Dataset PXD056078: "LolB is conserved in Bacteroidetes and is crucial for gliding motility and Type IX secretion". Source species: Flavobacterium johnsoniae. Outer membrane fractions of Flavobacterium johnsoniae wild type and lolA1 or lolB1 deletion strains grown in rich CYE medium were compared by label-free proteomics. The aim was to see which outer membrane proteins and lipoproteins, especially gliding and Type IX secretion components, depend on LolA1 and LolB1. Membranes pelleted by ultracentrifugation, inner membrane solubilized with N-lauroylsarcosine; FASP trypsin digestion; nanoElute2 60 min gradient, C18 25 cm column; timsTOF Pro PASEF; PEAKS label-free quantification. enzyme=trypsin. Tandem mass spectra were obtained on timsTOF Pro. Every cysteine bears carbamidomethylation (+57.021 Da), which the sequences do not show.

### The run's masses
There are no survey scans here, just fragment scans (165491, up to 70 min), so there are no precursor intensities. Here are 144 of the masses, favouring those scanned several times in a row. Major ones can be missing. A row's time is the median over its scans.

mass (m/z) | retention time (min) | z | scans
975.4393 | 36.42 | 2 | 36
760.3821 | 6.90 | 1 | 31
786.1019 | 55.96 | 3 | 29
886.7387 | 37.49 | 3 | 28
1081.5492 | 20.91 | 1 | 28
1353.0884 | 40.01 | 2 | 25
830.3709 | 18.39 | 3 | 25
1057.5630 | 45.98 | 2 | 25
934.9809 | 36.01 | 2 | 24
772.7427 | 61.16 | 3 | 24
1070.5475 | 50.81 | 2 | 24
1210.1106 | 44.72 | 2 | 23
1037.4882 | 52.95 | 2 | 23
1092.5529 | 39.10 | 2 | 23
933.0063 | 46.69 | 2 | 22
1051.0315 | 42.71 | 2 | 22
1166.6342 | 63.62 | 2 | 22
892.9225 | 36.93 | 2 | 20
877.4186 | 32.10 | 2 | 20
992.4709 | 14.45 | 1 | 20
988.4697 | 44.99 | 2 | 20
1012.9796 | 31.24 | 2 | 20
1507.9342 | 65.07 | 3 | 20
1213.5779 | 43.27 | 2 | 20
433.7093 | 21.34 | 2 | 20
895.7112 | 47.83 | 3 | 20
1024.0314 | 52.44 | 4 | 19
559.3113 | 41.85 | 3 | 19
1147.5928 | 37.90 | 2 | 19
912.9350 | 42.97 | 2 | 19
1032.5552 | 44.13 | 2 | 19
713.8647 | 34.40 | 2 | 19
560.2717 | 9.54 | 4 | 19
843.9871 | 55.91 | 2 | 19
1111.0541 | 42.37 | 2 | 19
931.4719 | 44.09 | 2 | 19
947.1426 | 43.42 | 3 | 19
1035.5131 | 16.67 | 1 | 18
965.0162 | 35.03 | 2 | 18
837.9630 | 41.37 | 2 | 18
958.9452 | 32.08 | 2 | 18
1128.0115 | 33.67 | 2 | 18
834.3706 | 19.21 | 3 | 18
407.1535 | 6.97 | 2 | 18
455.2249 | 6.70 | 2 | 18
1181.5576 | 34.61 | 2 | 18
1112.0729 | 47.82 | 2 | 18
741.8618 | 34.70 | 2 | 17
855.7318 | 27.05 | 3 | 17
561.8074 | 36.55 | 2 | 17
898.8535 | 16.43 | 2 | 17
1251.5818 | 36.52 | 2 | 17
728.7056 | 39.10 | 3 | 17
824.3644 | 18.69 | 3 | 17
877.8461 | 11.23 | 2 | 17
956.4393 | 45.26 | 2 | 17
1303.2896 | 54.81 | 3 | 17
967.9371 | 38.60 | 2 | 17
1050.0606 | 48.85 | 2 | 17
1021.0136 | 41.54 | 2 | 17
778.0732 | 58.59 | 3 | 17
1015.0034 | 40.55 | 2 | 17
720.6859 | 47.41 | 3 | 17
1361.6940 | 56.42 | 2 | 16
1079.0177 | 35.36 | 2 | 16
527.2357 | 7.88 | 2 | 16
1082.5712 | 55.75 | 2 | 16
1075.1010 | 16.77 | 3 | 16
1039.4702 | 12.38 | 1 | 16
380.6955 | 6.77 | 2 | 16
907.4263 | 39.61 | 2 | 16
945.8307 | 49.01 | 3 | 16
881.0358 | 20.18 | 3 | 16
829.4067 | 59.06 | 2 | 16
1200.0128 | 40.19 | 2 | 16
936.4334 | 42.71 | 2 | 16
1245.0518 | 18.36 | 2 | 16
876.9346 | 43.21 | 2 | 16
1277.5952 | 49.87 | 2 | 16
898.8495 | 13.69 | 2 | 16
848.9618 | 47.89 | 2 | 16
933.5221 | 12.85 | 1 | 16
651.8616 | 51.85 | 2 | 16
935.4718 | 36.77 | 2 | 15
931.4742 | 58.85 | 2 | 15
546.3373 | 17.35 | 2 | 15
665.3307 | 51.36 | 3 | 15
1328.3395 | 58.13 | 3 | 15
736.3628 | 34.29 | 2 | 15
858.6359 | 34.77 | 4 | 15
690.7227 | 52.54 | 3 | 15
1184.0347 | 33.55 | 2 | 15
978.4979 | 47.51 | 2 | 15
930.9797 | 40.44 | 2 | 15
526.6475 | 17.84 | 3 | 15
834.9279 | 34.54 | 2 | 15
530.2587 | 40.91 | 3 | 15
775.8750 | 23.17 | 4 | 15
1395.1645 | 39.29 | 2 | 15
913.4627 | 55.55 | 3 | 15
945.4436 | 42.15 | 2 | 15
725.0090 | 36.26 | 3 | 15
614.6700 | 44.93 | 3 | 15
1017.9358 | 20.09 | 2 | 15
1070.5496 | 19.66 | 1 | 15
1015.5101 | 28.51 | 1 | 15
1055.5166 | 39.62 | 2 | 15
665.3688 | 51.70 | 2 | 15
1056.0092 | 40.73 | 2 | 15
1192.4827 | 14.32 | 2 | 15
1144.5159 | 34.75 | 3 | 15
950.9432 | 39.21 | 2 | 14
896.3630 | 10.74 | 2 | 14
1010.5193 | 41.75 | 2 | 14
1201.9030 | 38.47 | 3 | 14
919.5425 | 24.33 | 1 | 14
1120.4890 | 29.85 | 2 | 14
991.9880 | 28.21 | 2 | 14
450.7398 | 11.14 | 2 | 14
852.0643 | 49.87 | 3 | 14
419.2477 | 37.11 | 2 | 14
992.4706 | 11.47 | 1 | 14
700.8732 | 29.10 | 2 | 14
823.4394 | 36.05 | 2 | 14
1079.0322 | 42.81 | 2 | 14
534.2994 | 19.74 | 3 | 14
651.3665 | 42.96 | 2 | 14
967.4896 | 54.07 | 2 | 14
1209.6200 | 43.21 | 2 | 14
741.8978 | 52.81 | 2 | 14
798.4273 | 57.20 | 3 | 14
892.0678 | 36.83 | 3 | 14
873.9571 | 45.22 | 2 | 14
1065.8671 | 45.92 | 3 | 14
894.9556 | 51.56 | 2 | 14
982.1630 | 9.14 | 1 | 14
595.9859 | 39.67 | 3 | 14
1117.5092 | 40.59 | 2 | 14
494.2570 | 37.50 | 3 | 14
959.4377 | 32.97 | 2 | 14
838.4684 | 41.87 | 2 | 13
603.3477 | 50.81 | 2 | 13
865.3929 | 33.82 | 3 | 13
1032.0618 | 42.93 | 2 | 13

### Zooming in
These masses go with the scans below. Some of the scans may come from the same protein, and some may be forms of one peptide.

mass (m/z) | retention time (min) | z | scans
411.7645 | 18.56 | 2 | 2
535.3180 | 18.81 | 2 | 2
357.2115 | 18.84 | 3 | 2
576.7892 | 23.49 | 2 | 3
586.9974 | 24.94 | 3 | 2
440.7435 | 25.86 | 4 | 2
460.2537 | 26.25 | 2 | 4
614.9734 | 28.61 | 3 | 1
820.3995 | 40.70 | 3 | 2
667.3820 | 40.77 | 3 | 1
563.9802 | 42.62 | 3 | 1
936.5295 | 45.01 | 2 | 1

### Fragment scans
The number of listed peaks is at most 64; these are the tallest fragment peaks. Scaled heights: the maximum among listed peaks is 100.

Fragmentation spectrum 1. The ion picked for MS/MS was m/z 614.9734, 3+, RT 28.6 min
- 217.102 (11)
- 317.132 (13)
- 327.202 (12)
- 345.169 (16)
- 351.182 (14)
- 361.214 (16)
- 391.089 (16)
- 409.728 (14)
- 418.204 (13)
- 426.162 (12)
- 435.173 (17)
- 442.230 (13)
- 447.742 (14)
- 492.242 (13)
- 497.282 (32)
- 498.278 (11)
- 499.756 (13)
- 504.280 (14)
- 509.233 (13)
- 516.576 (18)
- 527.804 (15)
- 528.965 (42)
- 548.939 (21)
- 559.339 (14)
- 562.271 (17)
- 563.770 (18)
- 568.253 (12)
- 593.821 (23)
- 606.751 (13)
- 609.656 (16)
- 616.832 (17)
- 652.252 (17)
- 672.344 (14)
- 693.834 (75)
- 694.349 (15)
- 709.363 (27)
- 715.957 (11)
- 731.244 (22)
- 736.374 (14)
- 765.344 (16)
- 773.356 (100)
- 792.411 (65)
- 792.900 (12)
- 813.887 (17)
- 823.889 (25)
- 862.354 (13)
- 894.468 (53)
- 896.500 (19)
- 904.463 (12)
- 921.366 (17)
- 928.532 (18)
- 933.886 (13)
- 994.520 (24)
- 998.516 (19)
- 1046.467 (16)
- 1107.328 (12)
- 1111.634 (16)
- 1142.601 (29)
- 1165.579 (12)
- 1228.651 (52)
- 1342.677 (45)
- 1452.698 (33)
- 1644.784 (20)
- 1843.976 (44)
Potential peptides:
1) VVVCGYGDVGKGTAASFR (strong, 90%)
Source protein: Adenosylhomocysteinase (ahcY, A5FJK3)
Interpreted peaks:
- 217.102 (11) <unassigned>
- 317.132 (13) <unassigned>
- 327.202 (12) <unassigned>
- 345.169 (16) <unassigned>
- 351.182 (14) <unassigned>
- 361.214 (16) <unassigned>
- 391.089 (16) <unassigned>
- 409.728 (14) <unassigned>
- 418.204 (13) <unassigned>
- 426.162 (12) <unassigned>
- 435.173 (17) <unassigned>
- 442.230 (13) <unassigned>
- 447.742 (14) <y9++>
- 492.242 (13) <unassigned>
- 497.282 (32) <y10++>
- 498.278 (11) <unassigned>
- 499.756 (13) <unassigned>
- 504.280 (14) <unassigned>
- 509.233 (13) <unassigned>
- 516.576 (18) <unassigned>
- 527.804 (15) <unassigned>
- 528.965 (42) <unassigned>
- 548.939 (21) <unassigned>
- 559.339 (14) <unassigned>
- 562.271 (17) <unassigned>
- 563.770 (18) <unassigned>
- 568.253 (12) <unassigned>
- 593.821 (23) <unassigned>
- 606.751 (13) <unassigned>
- 609.656 (16) <unassigned>
- 616.832 (17) <unassigned>
- 652.252 (17) <unassigned>
- 672.344 (14) <unassigned>
- 693.834 (75) <unassigned>
- 694.349 (15) <unassigned>
- 709.363 (27) <y7>
- 715.957 (11) <unassigned>
- 731.244 (22) <unassigned>
- 736.374 (14) <unassigned>
- 765.344 (16) <unassigned>
- 773.356 (100) <y15++>
- 792.411 (65) <unassigned>
- 792.900 (12) <unassigned>
- 813.887 (17) <y16-H2O++>
- 823.889 (25) <unassigned>
- 862.354 (13) <unassigned>
- 894.468 (53) <y9>
- 896.500 (19) <unassigned>
- 904.463 (12) <unassigned>
- 921.366 (17) <unassigned>
- 928.532 (18) <unassigned>
- 933.886 (13) <unassigned>
- 994.520 (24) <unassigned>
- 998.516 (19) <unassigned>
- 1046.467 (16) <unassigned>
- 1107.328 (12) <unassigned>
- 1111.634 (16) <unassigned>
- 1142.601 (29) <unassigned>
- 1165.579 (12) <y12>
- 1228.651 (52) <unassigned>
- 1342.677 (45) <unassigned>
- 1452.698 (33) <unassigned>
- 1644.784 (20) <y16>
- 1843.976 (44) <unassigned>

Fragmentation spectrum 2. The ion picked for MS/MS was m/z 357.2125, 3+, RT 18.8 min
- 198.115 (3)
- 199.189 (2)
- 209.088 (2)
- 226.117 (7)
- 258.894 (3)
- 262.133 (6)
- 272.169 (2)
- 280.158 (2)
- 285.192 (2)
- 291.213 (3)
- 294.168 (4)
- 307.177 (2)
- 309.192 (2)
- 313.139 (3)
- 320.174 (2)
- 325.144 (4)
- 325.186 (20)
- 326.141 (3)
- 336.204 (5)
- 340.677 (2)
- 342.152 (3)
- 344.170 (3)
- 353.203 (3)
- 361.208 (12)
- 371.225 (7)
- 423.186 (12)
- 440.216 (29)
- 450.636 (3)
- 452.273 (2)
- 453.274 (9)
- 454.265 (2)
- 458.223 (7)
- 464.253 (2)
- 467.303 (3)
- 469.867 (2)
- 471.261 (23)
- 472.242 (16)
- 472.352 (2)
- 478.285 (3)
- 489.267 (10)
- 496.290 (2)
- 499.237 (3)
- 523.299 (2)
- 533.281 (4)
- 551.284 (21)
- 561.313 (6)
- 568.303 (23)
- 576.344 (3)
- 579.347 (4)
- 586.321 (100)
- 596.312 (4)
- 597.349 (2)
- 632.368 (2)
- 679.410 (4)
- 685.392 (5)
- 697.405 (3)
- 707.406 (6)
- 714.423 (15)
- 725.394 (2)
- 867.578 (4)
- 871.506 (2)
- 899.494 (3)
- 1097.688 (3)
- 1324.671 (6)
Potential peptides:
1) IEIKPQVDK (strong, 90%)
Source protein: Adenosylhomocysteinase (ahcY, A5FJK3)
Interpreted peaks:
- 198.115 (3) <unassigned>
- 199.189 (2) <unassigned>
- 209.088 (2) <unassigned>
- 226.117 (7) <PQ internal>
- 258.894 (3) <unassigned>
- 262.133 (6) <unassigned>
- 272.169 (2) <unassigned>
- 280.158 (2) <unassigned>
- 285.192 (2) <unassigned>
- 291.213 (3) <unassigned>
- 294.168 (4) <unassigned>
- 307.177 (2) <unassigned>
- 309.192 (2) <unassigned>
- 313.139 (3) <unassigned>
- 320.174 (2) <unassigned>
- 325.144 (4) <unassigned>
- 325.186 (20) <PQV internal>
- 326.141 (3) <unassigned>
- 336.204 (5) <unassigned>
- 340.677 (2) <unassigned>
- 342.152 (3) <unassigned>
- 344.170 (3) <unassigned>
- 353.203 (3) <unassigned>
- 361.208 (12) <y3>
- 371.225 (7) <unassigned>
- 423.186 (12) <unassigned>
- 440.216 (29) <PQVD internal>
- 450.636 (3) <unassigned>
- 452.273 (2) <unassigned>
- 453.274 (9) <unassigned>
- 454.265 (2) <unassigned>
- 458.223 (7) <unassigned>
- 464.253 (2) <unassigned>
- 467.303 (3) <unassigned>
- 469.867 (2) <unassigned>
- 471.261 (23) <y4-H2O>
- 472.242 (16) <y4-NH3>
- 472.352 (2) <unassigned>
- 478.285 (3) <unassigned>
- 489.267 (10) <y4>
- 496.290 (2) <unassigned>
- 499.237 (3) <unassigned>
- 523.299 (2) <unassigned>
- 533.281 (4) <unassigned>
- 551.284 (21) <unassigned>
- 561.313 (6) <unassigned>
- 568.303 (23) <y5-H2O>
- 576.344 (3) <unassigned>
- 579.347 (4) <unassigned>
- 586.321 (100) <y5>
- 596.312 (4) <unassigned>
- 597.349 (2) <unassigned>
- 632.368 (2) <unassigned>
- 679.410 (4) <unassigned>
- 685.392 (5) <unassigned>
- 697.405 (3) <unassigned>
- 707.406 (6) <unassigned>
- 714.423 (15) <y6>
- 725.394 (2) <unassigned>
- 867.578 (4) <unassigned>
- 871.506 (2) <unassigned>
- 899.494 (3) <unassigned>
- 1097.688 (3) <unassigned>
- 1324.671 (6) <unassigned>

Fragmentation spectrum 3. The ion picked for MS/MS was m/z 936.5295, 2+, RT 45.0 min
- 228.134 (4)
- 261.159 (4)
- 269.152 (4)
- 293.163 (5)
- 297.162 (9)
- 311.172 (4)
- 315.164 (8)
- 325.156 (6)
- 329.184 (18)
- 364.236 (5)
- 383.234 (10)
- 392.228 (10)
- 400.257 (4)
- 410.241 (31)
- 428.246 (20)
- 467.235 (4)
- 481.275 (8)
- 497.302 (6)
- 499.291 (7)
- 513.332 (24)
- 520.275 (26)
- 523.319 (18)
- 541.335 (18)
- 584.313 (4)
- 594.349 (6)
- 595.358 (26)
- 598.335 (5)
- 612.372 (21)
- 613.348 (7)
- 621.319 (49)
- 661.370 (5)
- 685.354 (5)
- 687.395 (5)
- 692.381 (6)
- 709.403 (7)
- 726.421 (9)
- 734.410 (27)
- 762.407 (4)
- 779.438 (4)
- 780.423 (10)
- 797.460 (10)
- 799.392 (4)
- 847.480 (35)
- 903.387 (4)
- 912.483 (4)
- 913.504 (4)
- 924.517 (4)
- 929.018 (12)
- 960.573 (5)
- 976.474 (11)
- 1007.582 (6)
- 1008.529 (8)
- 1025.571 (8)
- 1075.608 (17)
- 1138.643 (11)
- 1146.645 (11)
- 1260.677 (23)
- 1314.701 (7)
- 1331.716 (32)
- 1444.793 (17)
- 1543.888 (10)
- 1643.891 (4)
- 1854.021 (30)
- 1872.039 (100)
Potential peptides:
1) LNTVIANADIIITTTGNK (very strong, 99%)
Source protein: Adenosylhomocysteinase (ahcY, A5FJK3)
Interpreted peaks:
- 228.134 (4) <b2>
- 261.159 (4) <y2>
- 269.152 (4) <unassigned>
- 293.163 (5) <unassigned>
- 297.162 (9) <unassigned>
- 311.172 (4) <b3-H2O>
- 315.164 (8) <unassigned>
- 325.156 (6) <unassigned>
- 329.184 (18) <b3>
- 364.236 (5) <unassigned>
- 383.234 (10) <unassigned>
- 392.228 (10) <unassigned>
- 400.257 (4) <a4>
- 410.241 (31) <b4-H2O>
- 428.246 (20) <b4>
- 467.235 (4) <unassigned>
- 481.275 (8) <unassigned>
- 497.302 (6) <unassigned>
- 499.291 (7) <unassigned>
- 513.332 (24) <unassigned>
- 520.275 (26) <y5>
- 523.319 (18) <b5-H2O>
- 541.335 (18) <b5>
- 584.313 (4) <unassigned>
- 594.349 (6) <unassigned>
- 595.358 (26) <unassigned>
- 598.335 (5) <unassigned>
- 612.372 (21) <b6>
- 613.348 (7) <unassigned>
- 621.319 (49) <y6>
- 661.370 (5) <unassigned>
- 685.354 (5) <unassigned>
- 687.395 (5) <unassigned>
- 692.381 (6) <unassigned>
- 709.403 (7) <unassigned>
- 726.421 (9) <b7>
- 734.410 (27) <y7>
- 762.407 (4) <unassigned>
- 779.438 (4) <b8-H2O>
- 780.423 (10) <b8-NH3>
- 797.460 (10) <b8>
- 799.392 (4) <unassigned>
- 847.480 (35) <y8>
- 903.387 (4) <unassigned>
- 912.483 (4) <b9>
- 913.504 (4) <unassigned>
- 924.517 (4) <unassigned>
- 929.018 (12) <unassigned>
- 960.573 (5) <y9>
- 976.474 (11) <unassigned>
- 1007.582 (6) <unassigned>
- 1008.529 (8) <b10-NH3>
- 1025.571 (8) <b10>
- 1075.608 (17) <y10>
- 1138.643 (11) <b11>
- 1146.645 (11) <y11>
- 1260.677 (23) <y12>
- 1314.701 (7) <y13-NH3>
- 1331.716 (32) <y13>
- 1444.793 (17) <y14>
- 1543.888 (10) <y15>
- 1643.891 (4) <unassigned>
- 1854.021 (30) <unassigned>
- 1872.039 (100) <prec>

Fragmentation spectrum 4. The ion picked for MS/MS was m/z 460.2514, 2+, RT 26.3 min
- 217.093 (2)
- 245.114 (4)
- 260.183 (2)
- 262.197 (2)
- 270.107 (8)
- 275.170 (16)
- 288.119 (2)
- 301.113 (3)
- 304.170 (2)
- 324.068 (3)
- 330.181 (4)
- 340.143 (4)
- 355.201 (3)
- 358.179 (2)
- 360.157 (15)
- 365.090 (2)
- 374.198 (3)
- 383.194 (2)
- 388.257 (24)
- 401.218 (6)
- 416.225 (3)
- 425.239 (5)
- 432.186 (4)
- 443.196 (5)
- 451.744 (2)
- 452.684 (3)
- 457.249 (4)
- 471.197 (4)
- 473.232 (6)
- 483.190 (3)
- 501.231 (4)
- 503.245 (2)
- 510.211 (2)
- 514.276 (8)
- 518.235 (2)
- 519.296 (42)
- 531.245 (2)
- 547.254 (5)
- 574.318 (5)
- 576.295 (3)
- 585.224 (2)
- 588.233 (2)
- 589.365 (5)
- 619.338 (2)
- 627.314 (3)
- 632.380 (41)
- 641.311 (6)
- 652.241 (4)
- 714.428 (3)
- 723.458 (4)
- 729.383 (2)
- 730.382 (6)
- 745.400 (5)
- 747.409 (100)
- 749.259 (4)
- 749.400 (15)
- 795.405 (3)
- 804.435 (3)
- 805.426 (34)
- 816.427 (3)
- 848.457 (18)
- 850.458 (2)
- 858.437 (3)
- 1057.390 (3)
Potential peptides:
1) ATDLMLAGK (very strong, 99%)
Source protein: Adenosylhomocysteinase (ahcY, A5FJK3)
Interpreted peaks:
- 217.093 (2) <unassigned>
- 245.114 (4) <unassigned>
- 260.183 (2) <unassigned>
- 262.197 (2) <unassigned>
- 270.107 (8) <b3-H2O>
- 275.170 (16) <y3>
- 288.119 (2) <b3>
- 301.113 (3) <unassigned>
- 304.170 (2) <unassigned>
- 324.068 (3) <unassigned>
- 330.181 (4) <unassigned>
- 340.143 (4) <unassigned>
- 355.201 (3) <unassigned>
- 358.179 (2) <unassigned>
- 360.157 (15) <DLM internal>
- 365.090 (2) <unassigned>
- 374.198 (3) <unassigned>
- 383.194 (2) <b4-H2O>
- 388.257 (24) <y4>
- 401.218 (6) <unassigned>
- 416.225 (3) <y8-NH3++>
- 425.239 (5) <unassigned>
- 432.186 (4) <unassigned>
- 443.196 (5) <unassigned>
- 451.744 (2) <prec-NH3++>
- 452.684 (3) <unassigned>
- 457.249 (4) <unassigned>
- 471.197 (4) <unassigned>
- 473.232 (6) <unassigned>
- 483.190 (3) <unassigned>
- 501.231 (4) <unassigned>
- 503.245 (2) <unassigned>
- 510.211 (2) <unassigned>
- 514.276 (8) <unassigned>
- 518.235 (2) <unassigned>
- 519.296 (42) <y5>
- 531.245 (2) <unassigned>
- 547.254 (5) <unassigned>
- 574.318 (5) <unassigned>
- 576.295 (3) <unassigned>
- 585.224 (2) <unassigned>
- 588.233 (2) <unassigned>
- 589.365 (5) <unassigned>
- 619.338 (2) <unassigned>
- 627.314 (3) <b6-H2O>
- 632.380 (41) <y6>
- 641.311 (6) <unassigned>
- 652.241 (4) <unassigned>
- 714.428 (3) <unassigned>
- 723.458 (4) <unassigned>
- 729.383 (2) <unassigned>
- 730.382 (6) <y7-NH3>
- 745.400 (5) <unassigned>
- 747.409 (100) <y7>
- 749.259 (4) <unassigned>
- 749.400 (15) <unassigned>
- 795.405 (3) <unassigned>
- 804.435 (3) <unassigned>
- 805.426 (34) <unassigned>
- 816.427 (3) <unassigned>
- 848.457 (18) <y8>
- 850.458 (2) <unassigned>
- 858.437 (3) <unassigned>
- 1057.390 (3) <unassigned>

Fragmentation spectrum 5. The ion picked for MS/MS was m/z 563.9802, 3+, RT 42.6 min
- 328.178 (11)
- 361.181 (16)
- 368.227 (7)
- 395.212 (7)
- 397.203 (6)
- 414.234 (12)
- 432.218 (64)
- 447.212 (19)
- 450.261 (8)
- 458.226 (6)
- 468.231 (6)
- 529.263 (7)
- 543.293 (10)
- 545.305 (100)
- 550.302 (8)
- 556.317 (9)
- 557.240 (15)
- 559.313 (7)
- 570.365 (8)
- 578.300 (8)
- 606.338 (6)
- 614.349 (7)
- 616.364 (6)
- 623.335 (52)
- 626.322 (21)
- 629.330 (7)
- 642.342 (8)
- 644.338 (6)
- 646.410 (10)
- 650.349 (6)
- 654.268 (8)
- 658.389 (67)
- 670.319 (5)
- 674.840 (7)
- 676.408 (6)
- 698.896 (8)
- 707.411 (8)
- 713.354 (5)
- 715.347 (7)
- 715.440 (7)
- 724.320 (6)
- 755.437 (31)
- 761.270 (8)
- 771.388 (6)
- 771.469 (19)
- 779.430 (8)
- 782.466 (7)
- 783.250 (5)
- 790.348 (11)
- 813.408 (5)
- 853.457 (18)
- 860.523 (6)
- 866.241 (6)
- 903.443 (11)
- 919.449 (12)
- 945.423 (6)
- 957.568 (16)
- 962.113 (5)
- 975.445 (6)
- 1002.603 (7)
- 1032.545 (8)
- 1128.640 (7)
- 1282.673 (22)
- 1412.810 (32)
Potential peptides:
1) YNIN[Deamidated]GKDIIILAEGR (weak, 55%)
2) YN[Deamidated]INGKDIIILAEGR (very weak, 20%)
3) something else (very weak, 25%)
Source protein: Adenosylhomocysteinase (ahcY, A5FJK3), if the peptide is right
Interpreted peaks (top candidate):
- 328.178 (11) <unassigned>
- 361.181 (16) <y3>
- 368.227 (7) <unassigned>
- 395.212 (7) <unassigned>
- 397.203 (6) <unassigned>
- 414.234 (12) <IN[Deamidated]GK internal>
- 432.218 (64) <y4>
- 447.212 (19) <unassigned>
- 450.261 (8) <unassigned>
- 458.226 (6) <unassigned>
- 468.231 (6) <unassigned>
- 529.263 (7) <unassigned>
- 543.293 (10) <unassigned>
- 545.305 (100) <y5>
- 550.302 (8) <unassigned>
- 556.317 (9) <unassigned>
- 557.240 (15) <unassigned>
- 559.313 (7) <unassigned>
- 570.365 (8) <unassigned>
- 578.300 (8) <unassigned>
- 606.338 (6) <unassigned>
- 614.349 (7) <unassigned>
- 616.364 (6) <unassigned>
- 623.335 (52) <unassigned>
- 626.322 (21) <unassigned>
- 629.330 (7) <unassigned>
- 642.342 (8) <unassigned>
- 644.338 (6) <unassigned>
- 646.410 (10) <unassigned>
- 650.349 (6) <unassigned>
- 654.268 (8) <unassigned>
- 658.389 (67) <y6>
- 670.319 (5) <unassigned>
- 674.840 (7) <unassigned>
- 676.408 (6) <unassigned>
- 698.896 (8) <unassigned>
- 707.411 (8) <unassigned>
- 713.354 (5) <unassigned>
- 715.347 (7) <unassigned>
- 715.440 (7) <unassigned>
- 724.320 (6) <unassigned>
- 755.437 (31) <unassigned>
- 761.270 (8) <unassigned>
- 771.388 (6) <unassigned>
- 771.469 (19) <y7>
- 779.430 (8) <unassigned>
- 782.466 (7) <unassigned>
- 783.250 (5) <unassigned>
- 790.348 (11) <unassigned>
- 813.408 (5) <unassigned>
- 853.457 (18) <unassigned>
- 860.523 (6) <unassigned>
- 866.241 (6) <unassigned>
- 903.443 (11) <unassigned>
- 919.449 (12) <b8>
- 945.423 (6) <unassigned>
- 957.568 (16) <unassigned>
- 962.113 (5) <unassigned>
- 975.445 (6) <unassigned>
- 1002.603 (7) <unassigned>
- 1032.545 (8) <b9>
- 1128.640 (7) <unassigned>
- 1282.673 (22) <unassigned>
- 1412.810 (32) <y13>

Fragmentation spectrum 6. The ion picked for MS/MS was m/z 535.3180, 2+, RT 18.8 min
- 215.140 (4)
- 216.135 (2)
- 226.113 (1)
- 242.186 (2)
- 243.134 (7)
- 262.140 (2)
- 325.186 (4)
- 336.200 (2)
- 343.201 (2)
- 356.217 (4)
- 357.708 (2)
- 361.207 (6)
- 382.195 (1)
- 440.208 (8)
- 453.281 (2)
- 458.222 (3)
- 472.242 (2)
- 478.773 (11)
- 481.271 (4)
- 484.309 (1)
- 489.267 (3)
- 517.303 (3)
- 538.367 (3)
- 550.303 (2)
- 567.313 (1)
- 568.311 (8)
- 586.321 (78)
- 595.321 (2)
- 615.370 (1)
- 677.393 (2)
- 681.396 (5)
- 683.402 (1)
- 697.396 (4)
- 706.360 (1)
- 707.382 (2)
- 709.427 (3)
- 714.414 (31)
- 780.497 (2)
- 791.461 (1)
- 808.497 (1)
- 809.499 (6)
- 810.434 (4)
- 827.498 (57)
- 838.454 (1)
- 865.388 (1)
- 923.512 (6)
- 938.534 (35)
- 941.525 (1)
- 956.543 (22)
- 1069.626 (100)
The same neutral mass as scan 2, at another charge and at about the same time. The peaks in common include scan 2's y3, y4, y5 and y6.
Potential peptides:
1) IEIKPQVDK (very strong, 99%)
Source protein: Adenosylhomocysteinase (ahcY, A5FJK3)
Interpreted peaks:
- 215.140 (4) <a2>
- 216.135 (2) <unassigned>
- 226.113 (1) <unassigned>
- 242.186 (2) <IK internal>
- 243.134 (7) <b2>
- 262.140 (2) <y2>
- 325.186 (4) <PQV internal>
- 336.200 (2) <unassigned>
- 343.201 (2) <y3-H2O>
- 356.217 (4) <b3>
- 357.708 (2) <y6++>
- 361.207 (6) <y3>
- 382.195 (1) <unassigned>
- 440.208 (8) <unassigned>
- 453.281 (2) <KPQV internal>
- 458.222 (3) <unassigned>
- 472.242 (2) <y4-NH3>
- 478.773 (11) <y8++>
- 481.271 (4) <unassigned>
- 484.309 (1) <b4>
- 489.267 (3) <y4>
- 517.303 (3) <unassigned>
- 538.367 (3) <unassigned>
- 550.303 (2) <unassigned>
- 567.313 (1) <unassigned>
- 568.311 (8) <y5-H2O>
- 586.321 (78) <y5>
- 595.321 (2) <unassigned>
- 615.370 (1) <unassigned>
- 677.393 (2) <unassigned>
- 681.396 (5) <unassigned>
- 683.402 (1) <unassigned>
- 697.396 (4) <y6-NH3>
- 706.360 (1) <unassigned>
- 707.382 (2) <unassigned>
- 709.427 (3) <b6>
- 714.414 (31) <y6>
- 780.497 (2) <a7>
- 791.461 (1) <b7-NH3>
- 808.497 (1) <b7>
- 809.499 (6) <y7-H2O>
- 810.434 (4) <unassigned>
- 827.498 (57) <y7>
- 838.454 (1) <unassigned>
- 865.388 (1) <unassigned>
- 923.512 (6) <b8>
- 938.534 (35) <y8-H2O>
- 941.525 (1) <unassigned>
- 956.543 (22) <y8>
- 1069.626 (100) <prec>

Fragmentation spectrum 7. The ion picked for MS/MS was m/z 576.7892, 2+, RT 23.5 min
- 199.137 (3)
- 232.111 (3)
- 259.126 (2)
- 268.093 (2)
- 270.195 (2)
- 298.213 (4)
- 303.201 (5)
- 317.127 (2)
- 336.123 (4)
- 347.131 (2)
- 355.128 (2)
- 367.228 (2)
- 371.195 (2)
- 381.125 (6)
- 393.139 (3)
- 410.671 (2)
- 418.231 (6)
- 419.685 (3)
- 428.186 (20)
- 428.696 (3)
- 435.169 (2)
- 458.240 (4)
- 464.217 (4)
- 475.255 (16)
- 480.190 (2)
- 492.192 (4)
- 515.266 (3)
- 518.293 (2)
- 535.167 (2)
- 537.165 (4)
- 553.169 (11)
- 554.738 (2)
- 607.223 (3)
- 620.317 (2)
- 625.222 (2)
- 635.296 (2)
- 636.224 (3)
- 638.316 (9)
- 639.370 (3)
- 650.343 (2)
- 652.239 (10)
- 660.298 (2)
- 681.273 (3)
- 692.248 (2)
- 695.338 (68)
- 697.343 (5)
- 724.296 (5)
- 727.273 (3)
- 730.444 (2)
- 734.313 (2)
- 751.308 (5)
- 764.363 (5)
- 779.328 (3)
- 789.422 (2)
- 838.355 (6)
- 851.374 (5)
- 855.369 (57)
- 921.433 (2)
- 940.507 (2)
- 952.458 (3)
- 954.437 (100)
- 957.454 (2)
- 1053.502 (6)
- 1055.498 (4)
Relative to scan 1, this peptide measures about 690.33 Da lighter. Moved by the same mass, divided by the ion's charge: scan 1's y12 to 475.26 (y5 here), y15++ to 428.19 (y8++ here), y16 to 954.44 (y9 here).
Potential peptides:
1) VVVCGYGDVGK (very strong, 99%)
Source protein: Adenosylhomocysteinase (ahcY, A5FJK3)
Interpreted peaks:
- 199.137 (3) <unassigned>
- 232.111 (3) <unassigned>
- 259.126 (2) <unassigned>
- 268.093 (2) <unassigned>
- 270.195 (2) <unassigned>
- 298.213 (4) <b3>
- 303.201 (5) <y3>
- 317.127 (2) <VCG internal>
- 336.123 (4) <unassigned>
- 347.131 (2) <unassigned>
- 355.128 (2) <unassigned>
- 367.228 (2) <unassigned>
- 371.195 (2) <unassigned>
- 381.125 (6) <CGY internal>
- 393.139 (3) <GYGD internal>
- 410.671 (2) <unassigned>
- 418.231 (6) <y4>
- 419.685 (3) <unassigned>
- 428.186 (20) <y8++>
- 428.696 (3) <unassigned>
- 435.169 (2) <unassigned>
- 458.240 (4) <b4>
- 464.217 (4) <unassigned>
- 475.255 (16) <y5>
- 480.190 (2) <VCGY internal>
- 492.192 (4) <unassigned>
- 515.266 (3) <b5>
- 518.293 (2) <unassigned>
- 535.167 (2) <unassigned>
- 537.165 (4) <unassigned>
- 553.169 (11) <unassigned>
- 554.738 (2) <unassigned>
- 607.223 (3) <unassigned>
- 620.317 (2) <unassigned>
- 625.222 (2) <unassigned>
- 635.296 (2) <unassigned>
- 636.224 (3) <unassigned>
- 638.316 (9) <y6>
- 639.370 (3) <unassigned>
- 650.343 (2) <unassigned>
- 652.239 (10) <unassigned>
- 660.298 (2) <unassigned>
- 681.273 (3) <unassigned>
- 692.248 (2) <unassigned>
- 695.338 (68) <y7>
- 697.343 (5) <unassigned>
- 724.296 (5) <unassigned>
- 727.273 (3) <unassigned>
- 730.444 (2) <unassigned>
- 734.313 (2) <unassigned>
- 751.308 (5) <unassigned>
- 764.363 (5) <unassigned>
- 779.328 (3) <unassigned>
- 789.422 (2) <unassigned>
- 838.355 (6) <unassigned>
- 851.374 (5) <unassigned>
- 855.369 (57) <y8>
- 921.433 (2) <unassigned>
- 940.507 (2) <unassigned>
- 952.458 (3) <unassigned>
- 954.437 (100) <y9>
- 957.454 (2) <unassigned>
- 1053.502 (6) <y10>
- 1055.498 (4) <unassigned>

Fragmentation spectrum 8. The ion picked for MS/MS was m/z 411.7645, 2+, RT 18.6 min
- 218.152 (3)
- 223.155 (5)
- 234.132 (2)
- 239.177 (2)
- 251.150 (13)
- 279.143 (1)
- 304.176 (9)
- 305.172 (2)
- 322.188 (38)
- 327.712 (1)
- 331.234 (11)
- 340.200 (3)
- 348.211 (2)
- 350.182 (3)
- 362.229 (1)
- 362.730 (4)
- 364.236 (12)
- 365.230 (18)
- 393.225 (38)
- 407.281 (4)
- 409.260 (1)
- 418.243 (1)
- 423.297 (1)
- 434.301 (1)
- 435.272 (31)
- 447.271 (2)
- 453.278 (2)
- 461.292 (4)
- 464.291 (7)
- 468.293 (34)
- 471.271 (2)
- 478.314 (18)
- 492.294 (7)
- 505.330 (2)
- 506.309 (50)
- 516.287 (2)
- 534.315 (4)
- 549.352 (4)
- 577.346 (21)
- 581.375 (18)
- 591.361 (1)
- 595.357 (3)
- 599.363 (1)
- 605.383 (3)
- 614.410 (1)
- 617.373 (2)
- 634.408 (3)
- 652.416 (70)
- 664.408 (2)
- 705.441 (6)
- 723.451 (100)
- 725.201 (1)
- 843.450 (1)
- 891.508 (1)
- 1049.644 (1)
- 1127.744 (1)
Potential peptides:
1) VAALHLAK (very strong, 99%)
Source protein: Adenosylhomocysteinase (ahcY, A5FJK3)
Interpreted peaks:
- 218.152 (3) <y2>
- 223.155 (5) <LH-CO internal>
- 234.132 (2) <unassigned>
- 239.177 (2) <unassigned>
- 251.150 (13) <LH internal>
- 279.143 (1) <unassigned>
- 304.176 (9) <unassigned>
- 305.172 (2) <unassigned>
- 322.188 (38) <ALH internal>
- 327.712 (1) <unassigned>
- 331.234 (11) <y3>
- 340.200 (3) <unassigned>
- 348.211 (2) <unassigned>
- 350.182 (3) <unassigned>
- 362.229 (1) <y7++>
- 362.730 (4) <unassigned>
- 364.236 (12) <LHL internal>
- 365.230 (18) <unassigned>
- 393.225 (38) <AALH internal>
- 407.281 (4) <unassigned>
- 409.260 (1) <unassigned>
- 418.243 (1) <unassigned>
- 423.297 (1) <unassigned>
- 434.301 (1) <unassigned>
- 435.272 (31) <ALHL internal>
- 447.271 (2) <unassigned>
- 453.278 (2) <unassigned>
- 461.292 (4) <unassigned>
- 464.291 (7) <unassigned>
- 468.293 (34) <y4>
- 471.271 (2) <unassigned>
- 478.314 (18) <unassigned>
- 492.294 (7) <b5>
- 505.330 (2) <unassigned>
- 506.309 (50) <unassigned>
- 516.287 (2) <unassigned>
- 534.315 (4) <unassigned>
- 549.352 (4) <unassigned>
- 577.346 (21) <unassigned>
- 581.375 (18) <y5>
- 591.361 (1) <unassigned>
- 595.357 (3) <unassigned>
- 599.363 (1) <unassigned>
- 605.383 (3) <b6>
- 614.410 (1) <unassigned>
- 617.373 (2) <unassigned>
- 634.408 (3) <unassigned>
- 652.416 (70) <y6>
- 664.408 (2) <unassigned>
- 705.441 (6) <unassigned>
- 723.451 (100) <y7>
- 725.201 (1) <unassigned>
- 843.450 (1) <unassigned>
- 891.508 (1) <unassigned>
- 1049.644 (1) <unassigned>
- 1127.744 (1) <unassigned>

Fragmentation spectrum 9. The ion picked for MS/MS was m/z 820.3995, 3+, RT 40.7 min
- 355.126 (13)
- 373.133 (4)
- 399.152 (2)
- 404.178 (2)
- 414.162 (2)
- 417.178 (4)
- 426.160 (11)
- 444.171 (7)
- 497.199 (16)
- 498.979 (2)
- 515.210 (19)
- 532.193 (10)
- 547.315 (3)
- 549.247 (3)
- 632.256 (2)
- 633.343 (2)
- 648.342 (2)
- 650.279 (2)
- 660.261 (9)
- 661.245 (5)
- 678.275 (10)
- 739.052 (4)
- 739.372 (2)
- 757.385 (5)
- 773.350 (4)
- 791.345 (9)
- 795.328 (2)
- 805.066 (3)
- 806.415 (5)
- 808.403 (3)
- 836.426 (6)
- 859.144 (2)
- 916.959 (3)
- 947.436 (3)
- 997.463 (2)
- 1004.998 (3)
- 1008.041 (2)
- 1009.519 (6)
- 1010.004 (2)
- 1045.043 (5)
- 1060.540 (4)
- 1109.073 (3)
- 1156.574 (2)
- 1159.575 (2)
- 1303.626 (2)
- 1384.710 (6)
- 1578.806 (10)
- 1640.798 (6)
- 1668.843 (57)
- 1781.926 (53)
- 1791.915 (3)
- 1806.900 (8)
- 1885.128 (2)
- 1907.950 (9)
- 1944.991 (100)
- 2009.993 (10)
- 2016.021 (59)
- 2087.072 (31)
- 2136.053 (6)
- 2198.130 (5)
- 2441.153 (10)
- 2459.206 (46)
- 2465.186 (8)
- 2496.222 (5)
Potential peptides:
1) EDQAAYIGVEVQGPFKPEYYR (strong, 90%)
Source protein: Adenosylhomocysteinase (ahcY, A5FJK3)
Interpreted peaks:
- 355.126 (13) <b3-H2O>
- 373.133 (4) <b3>
- 399.152 (2) <unassigned>
- 404.178 (2) <unassigned>
- 414.162 (2) <unassigned>
- 417.178 (4) <unassigned>
- 426.160 (11) <b4-H2O>
- 444.171 (7) <b4>
- 497.199 (16) <b5-H2O>
- 498.979 (2) <unassigned>
- 515.210 (19) <b5>
- 532.193 (10) <unassigned>
- 547.315 (3) <unassigned>
- 549.247 (3) <unassigned>
- 632.256 (2) <unassigned>
- 633.343 (2) <unassigned>
- 648.342 (2) <unassigned>
- 650.279 (2) <a6>
- 660.261 (9) <b6-H2O>
- 661.245 (5) <b6-NH3>
- 678.275 (10) <b6>
- 739.052 (4) <unassigned>
- 739.372 (2) <unassigned>
- 757.385 (5) <unassigned>
- 773.350 (4) <b7-H2O>
- 791.345 (9) <b7>
- 795.328 (2) <unassigned>
- 805.066 (3) <unassigned>
- 806.415 (5) <y13++>
- 808.403 (3) <unassigned>
- 836.426 (6) <unassigned>
- 859.144 (2) <unassigned>
- 916.959 (3) <unassigned>
- 947.436 (3) <b9>
- 997.463 (2) <unassigned>
- 1004.998 (3) <unassigned>
- 1008.041 (2) <unassigned>
- 1009.519 (6) <unassigned>
- 1010.004 (2) <unassigned>
- 1045.043 (5) <unassigned>
- 1060.540 (4) <unassigned>
- 1109.073 (3) <unassigned>
- 1156.574 (2) <y9>
- 1159.575 (2) <unassigned>
- 1303.626 (2) <b12>
- 1384.710 (6) <unassigned>
- 1578.806 (10) <unassigned>
- 1640.798 (6) <unassigned>
- 1668.843 (57) <y14>
- 1781.926 (53) <y15>
- 1791.915 (3) <unassigned>
- 1806.900 (8) <unassigned>
- 1885.128 (2) <unassigned>
- 1907.950 (9) <unassigned>
- 1944.991 (100) <y16>
- 2009.993 (10) <unassigned>
- 2016.021 (59) <y17>
- 2087.072 (31) <y18>
- 2136.053 (6) <unassigned>
- 2198.130 (5) <y19-NH3>
- 2441.153 (10) <unassigned>
- 2459.206 (46) <prec>
- 2465.186 (8) <unassigned>
- 2496.222 (5) <unassigned>

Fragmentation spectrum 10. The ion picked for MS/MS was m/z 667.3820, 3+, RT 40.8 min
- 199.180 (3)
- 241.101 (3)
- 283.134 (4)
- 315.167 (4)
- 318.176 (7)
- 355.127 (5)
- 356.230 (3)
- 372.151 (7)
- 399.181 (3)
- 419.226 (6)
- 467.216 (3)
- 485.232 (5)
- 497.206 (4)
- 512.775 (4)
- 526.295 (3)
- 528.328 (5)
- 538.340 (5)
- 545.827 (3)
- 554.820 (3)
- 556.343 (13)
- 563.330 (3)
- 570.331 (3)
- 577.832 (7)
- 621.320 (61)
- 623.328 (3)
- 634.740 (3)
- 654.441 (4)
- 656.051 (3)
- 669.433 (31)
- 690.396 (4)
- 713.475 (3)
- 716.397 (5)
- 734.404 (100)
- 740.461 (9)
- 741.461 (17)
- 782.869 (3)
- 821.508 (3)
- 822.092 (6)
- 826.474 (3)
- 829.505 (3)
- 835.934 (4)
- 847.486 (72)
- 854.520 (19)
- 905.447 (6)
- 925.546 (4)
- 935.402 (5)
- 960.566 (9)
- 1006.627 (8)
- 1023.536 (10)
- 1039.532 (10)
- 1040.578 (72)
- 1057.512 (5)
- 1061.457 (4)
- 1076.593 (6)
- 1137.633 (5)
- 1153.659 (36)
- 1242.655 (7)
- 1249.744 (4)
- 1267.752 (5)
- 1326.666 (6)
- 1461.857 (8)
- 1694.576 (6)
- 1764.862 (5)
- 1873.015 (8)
Compared with scan 3, this peptide measures about 128.08 Da heavier. Shared peaks include that scan's y6, y7, y8 and y9. Shifted by that mass: scan 3's b6 to 740.46 (b7 here), b7 to 854.52 (b8 here), b8 to 925.55 (b9 here), b9 to 1040.58 (b10 here), b10 to 1153.66 (b11 here).
Potential peptides:
1) KLNTVIANADIIITTTGNK (very strong, 99%)
Source protein: Adenosylhomocysteinase (ahcY, A5FJK3)
Interpreted peaks:
- 199.180 (3) <unassigned>
- 241.101 (3) <unassigned>
- 283.134 (4) <unassigned>
- 315.167 (4) <NTV internal>
- 318.176 (7) <y3>
- 355.127 (5) <unassigned>
- 356.230 (3) <b3>
- 372.151 (7) <ANAD internal>
- 399.181 (3) <unassigned>
- 419.226 (6) <y4>
- 467.216 (3) <unassigned>
- 485.232 (5) <unassigned>
- 497.206 (4) <unassigned>
- 512.775 (4) <unassigned>
- 526.295 (3) <unassigned>
- 528.328 (5) <unassigned>
- 538.340 (5) <b5-H2O>
- 545.827 (3) <unassigned>
- 554.820 (3) <unassigned>
- 556.343 (13) <b5>
- 563.330 (3) <unassigned>
- 570.331 (3) <unassigned>
- 577.832 (7) <unassigned>
- 621.320 (61) <y6>
- 623.328 (3) <unassigned>
- 634.740 (3) <unassigned>
- 654.441 (4) <unassigned>
- 656.051 (3) <unassigned>
- 669.433 (31) <b6>
- 690.396 (4) <unassigned>
- 713.475 (3) <unassigned>
- 716.397 (5) <y7-H2O>
- 734.404 (100) <y7>
- 740.461 (9) <b7>
- 741.461 (17) <unassigned>
- 782.869 (3) <unassigned>
- 821.508 (3) <unassigned>
- 822.092 (6) <unassigned>
- 826.474 (3) <unassigned>
- 829.505 (3) <unassigned>
- 835.934 (4) <unassigned>
- 847.486 (72) <y8>
- 854.520 (19) <b8>
- 905.447 (6) <unassigned>
- 925.546 (4) <b9>
- 935.402 (5) <unassigned>
- 960.566 (9) <y9>
- 1006.627 (8) <unassigned>
- 1023.536 (10) <b10-NH3>
- 1039.532 (10) <unassigned>
- 1040.578 (72) <b10>
- 1057.512 (5) <unassigned>
- 1061.457 (4) <unassigned>
- 1076.593 (6) <unassigned>
- 1137.633 (5) <unassigned>
- 1153.659 (36) <b11>
- 1242.655 (7) <y12-H2O>
- 1249.744 (4) <unassigned>
- 1267.752 (5) <unassigned>
- 1326.666 (6) <unassigned>
- 1461.857 (8) <unassigned>
- 1694.576 (6) <unassigned>
- 1764.862 (5) <unassigned>
- 1873.015 (8) <unassigned>

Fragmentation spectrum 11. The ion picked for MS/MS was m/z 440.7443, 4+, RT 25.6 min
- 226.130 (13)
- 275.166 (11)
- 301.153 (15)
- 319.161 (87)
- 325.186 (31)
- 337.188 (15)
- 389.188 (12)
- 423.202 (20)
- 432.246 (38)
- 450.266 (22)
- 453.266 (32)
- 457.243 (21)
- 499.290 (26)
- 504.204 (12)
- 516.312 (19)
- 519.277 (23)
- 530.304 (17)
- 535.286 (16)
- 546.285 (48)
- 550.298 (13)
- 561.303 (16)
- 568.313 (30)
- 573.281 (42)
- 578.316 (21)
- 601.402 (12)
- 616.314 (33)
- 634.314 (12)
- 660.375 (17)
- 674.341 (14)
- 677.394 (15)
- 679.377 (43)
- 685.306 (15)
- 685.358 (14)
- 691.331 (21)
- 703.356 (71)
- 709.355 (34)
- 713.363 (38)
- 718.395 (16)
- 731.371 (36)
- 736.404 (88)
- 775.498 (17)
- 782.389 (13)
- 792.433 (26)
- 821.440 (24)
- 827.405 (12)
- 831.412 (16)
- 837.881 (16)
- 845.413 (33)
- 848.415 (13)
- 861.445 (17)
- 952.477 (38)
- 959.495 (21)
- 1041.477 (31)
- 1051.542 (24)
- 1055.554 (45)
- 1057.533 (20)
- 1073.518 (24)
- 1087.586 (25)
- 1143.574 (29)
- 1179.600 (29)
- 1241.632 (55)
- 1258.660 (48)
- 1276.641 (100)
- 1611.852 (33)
Against scan 6, this peptide measures about 690.33 Da heavier. Shifted by that mass: scan 6's y2 to 952.48 (y8 here), y3 to 1051.54 (y9 here), y4 to 1179.60 (y10 here), y5 to 1276.64 (y11 here).
Potential peptides:
1) IEIKPQVDKYNIN[Deamidated]GK (strong, 95%)
Source protein: Adenosylhomocysteinase (ahcY, A5FJK3)
Interpreted peaks:
- 226.130 (13) <unassigned>
- 275.166 (11) <unassigned>
- 301.153 (15) <y3-H2O>
- 319.161 (87) <y3>
- 325.186 (31) <PQV internal>
- 337.188 (15) <unassigned>
- 389.188 (12) <unassigned>
- 423.202 (20) <unassigned>
- 432.246 (38) <y4>
- 450.266 (22) <unassigned>
- 453.266 (32) <b8-H2O++>
- 457.243 (21) <unassigned>
- 499.290 (26) <unassigned>
- 504.204 (12) <unassigned>
- 516.312 (19) <unassigned>
- 519.277 (23) <unassigned>
- 530.304 (17) <unassigned>
- 535.286 (16) <unassigned>
- 546.285 (48) <y5>
- 550.298 (13) <unassigned>
- 561.303 (16) <unassigned>
- 568.313 (30) <PQVDK internal>
- 573.281 (42) <unassigned>
- 578.316 (21) <unassigned>
- 601.402 (12) <unassigned>
- 616.314 (33) <unassigned>
- 634.314 (12) <unassigned>
- 660.375 (17) <unassigned>
- 674.341 (14) <unassigned>
- 677.394 (15) <unassigned>
- 679.377 (43) <unassigned>
- 685.306 (15) <unassigned>
- 685.358 (14) <unassigned>
- 691.331 (21) <unassigned>
- 703.356 (71) <unassigned>
- 709.355 (34) <y6>
- 713.363 (38) <unassigned>
- 718.395 (16) <unassigned>
- 731.371 (36) <PQVDKY internal>
- 736.404 (88) <unassigned>
- 775.498 (17) <unassigned>
- 782.389 (13) <unassigned>
- 792.433 (26) <unassigned>
- 821.440 (24) <unassigned>
- 827.405 (12) <unassigned>
- 831.412 (16) <unassigned>
- 837.881 (16) <unassigned>
- 845.413 (33) <unassigned>
- 848.415 (13) <unassigned>
- 861.445 (17) <unassigned>
- 952.477 (38) <y8>
- 959.495 (21) <unassigned>
- 1041.477 (31) <unassigned>
- 1051.542 (24) <y9>
- 1055.554 (45) <unassigned>
- 1057.533 (20) <unassigned>
- 1073.518 (24) <unassigned>
- 1087.586 (25) <unassigned>
- 1143.574 (29) <unassigned>
- 1179.600 (29) <y10>
- 1241.632 (55) <unassigned>
- 1258.660 (48) <y11-H2O>
- 1276.641 (100) <y11>
- 1611.852 (33) <unassigned>

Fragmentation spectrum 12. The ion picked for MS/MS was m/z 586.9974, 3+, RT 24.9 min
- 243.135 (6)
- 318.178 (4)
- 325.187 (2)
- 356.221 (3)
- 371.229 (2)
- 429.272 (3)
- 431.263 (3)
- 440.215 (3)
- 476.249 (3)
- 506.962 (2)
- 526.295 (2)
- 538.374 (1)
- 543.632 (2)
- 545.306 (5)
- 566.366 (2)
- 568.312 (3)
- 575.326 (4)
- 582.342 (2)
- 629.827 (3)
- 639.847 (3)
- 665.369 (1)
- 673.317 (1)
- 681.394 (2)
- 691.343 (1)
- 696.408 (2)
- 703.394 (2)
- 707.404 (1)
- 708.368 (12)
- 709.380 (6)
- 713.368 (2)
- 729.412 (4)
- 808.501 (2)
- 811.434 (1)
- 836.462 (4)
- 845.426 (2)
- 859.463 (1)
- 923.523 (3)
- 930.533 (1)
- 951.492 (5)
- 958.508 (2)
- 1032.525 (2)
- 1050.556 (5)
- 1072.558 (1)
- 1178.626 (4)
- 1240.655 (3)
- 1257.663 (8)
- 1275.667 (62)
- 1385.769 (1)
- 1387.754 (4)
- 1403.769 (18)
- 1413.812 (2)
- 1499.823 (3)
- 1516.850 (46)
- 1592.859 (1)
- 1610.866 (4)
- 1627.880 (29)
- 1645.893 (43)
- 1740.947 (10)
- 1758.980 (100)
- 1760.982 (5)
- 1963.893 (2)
Compared with scan 11, this peptide measures about 0.98 Da lighter. Moved by the same mass: that scan's y3 to 318.18, y4 to 431.26, y5 to 545.31, y6 to 708.37, y8 to 951.49.
Potential peptides:
1) IEIKPQVDKYNINGK (very strong, 99%)
Source protein: Adenosylhomocysteinase (ahcY, A5FJK3)
Interpreted peaks:
- 243.135 (6) <b2>
- 318.178 (4) <y3>
- 325.187 (2) <PQV internal>
- 356.221 (3) <b3>
- 371.229 (2) <EIK internal>
- 429.272 (3) <unassigned>
- 431.263 (3) <y4>
- 440.215 (3) <PQVD internal>
- 476.249 (3) <y8++>
- 506.962 (2) <unassigned>
- 526.295 (2) <unassigned>
- 538.374 (1) <unassigned>
- 543.632 (2) <unassigned>
- 545.306 (5) <y5>
- 566.366 (2) <unassigned>
- 568.312 (3) <PQVDK internal>
- 575.326 (4) <unassigned>
- 582.342 (2) <unassigned>
- 629.827 (3) <y11-NH3++>
- 639.847 (3) <unassigned>
- 665.369 (1) <unassigned>
- 673.317 (1) <unassigned>
- 681.394 (2) <unassigned>
- 691.343 (1) <y6-NH3>
- 696.408 (2) <unassigned>
- 703.394 (2) <unassigned>
- 707.404 (1) <unassigned>
- 708.368 (12) <y6>
- 709.380 (6) <unassigned>
- 713.368 (2) <unassigned>
- 729.412 (4) <unassigned>
- 808.501 (2) <b7>
- 811.434 (1) <unassigned>
- 836.462 (4) <y7>
- 845.426 (2) <unassigned>
- 859.463 (1) <unassigned>
- 923.523 (3) <b8>
- 930.533 (1) <unassigned>
- 951.492 (5) <y8>
- 958.508 (2) <unassigned>
- 1032.525 (2) <unassigned>
- 1050.556 (5) <y9>
- 1072.558 (1) <unassigned>
- 1178.626 (4) <y10>
- 1240.655 (3) <unassigned>
- 1257.663 (8) <y11-H2O>
- 1275.667 (62) <y11>
- 1385.769 (1) <y12-H2O>
- 1387.754 (4) <unassigned>
- 1403.769 (18) <y12>
- 1413.812 (2) <unassigned>
- 1499.823 (3) <y13-NH3>
- 1516.850 (46) <y13>
- 1592.859 (1) <unassigned>
- 1610.866 (4) <unassigned>
- 1627.880 (29) <y14-H2O>
- 1645.893 (43) <y14>
- 1740.947 (10) <unassigned>
- 1758.980 (100) <prec>
- 1760.982 (5) <unassigned>
- 1963.893 (2) <unassigned>

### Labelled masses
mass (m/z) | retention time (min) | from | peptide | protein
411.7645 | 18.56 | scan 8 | VAALHLAK | ahcY
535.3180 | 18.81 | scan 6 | IEIKPQVDK | ahcY
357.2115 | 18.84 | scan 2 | IEIKPQVDK | ahcY
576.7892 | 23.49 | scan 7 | VVVCGYGDVGK | ahcY
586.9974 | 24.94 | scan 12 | IEIKPQVDKYNINGK | ahcY
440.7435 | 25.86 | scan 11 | IEIKPQVDKYNIN[Deamidated]GK | ahcY
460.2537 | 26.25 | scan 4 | ATDLMLAGK | ahcY
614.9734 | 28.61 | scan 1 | VVVCGYGDVGKGTAASFR | ahcY
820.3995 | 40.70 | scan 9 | EDQAAYIGVEVQGPFKPEYYR | ahcY
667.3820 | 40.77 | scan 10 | KLNTVIANADIIITTTGNK | ahcY
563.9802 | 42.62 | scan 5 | YNIN[Deamidated]GKDIIILAEGR (uncertain) | ahcY, if the peptide is right
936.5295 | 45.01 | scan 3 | LNTVIANADIIITTTGNK | ahcY

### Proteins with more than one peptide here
- Scans 1, 2, 3, 4, 6, 7, 8, 9, 10, 11 and 12: 9 peptides of Adenosylhomocysteinase (ahcY, A5FJK3). These scans cover residues 212-220, 222-239, 267-285, 326-340, 400-407 and 417-437 of its 438 residues. Scan 5 may belong here too.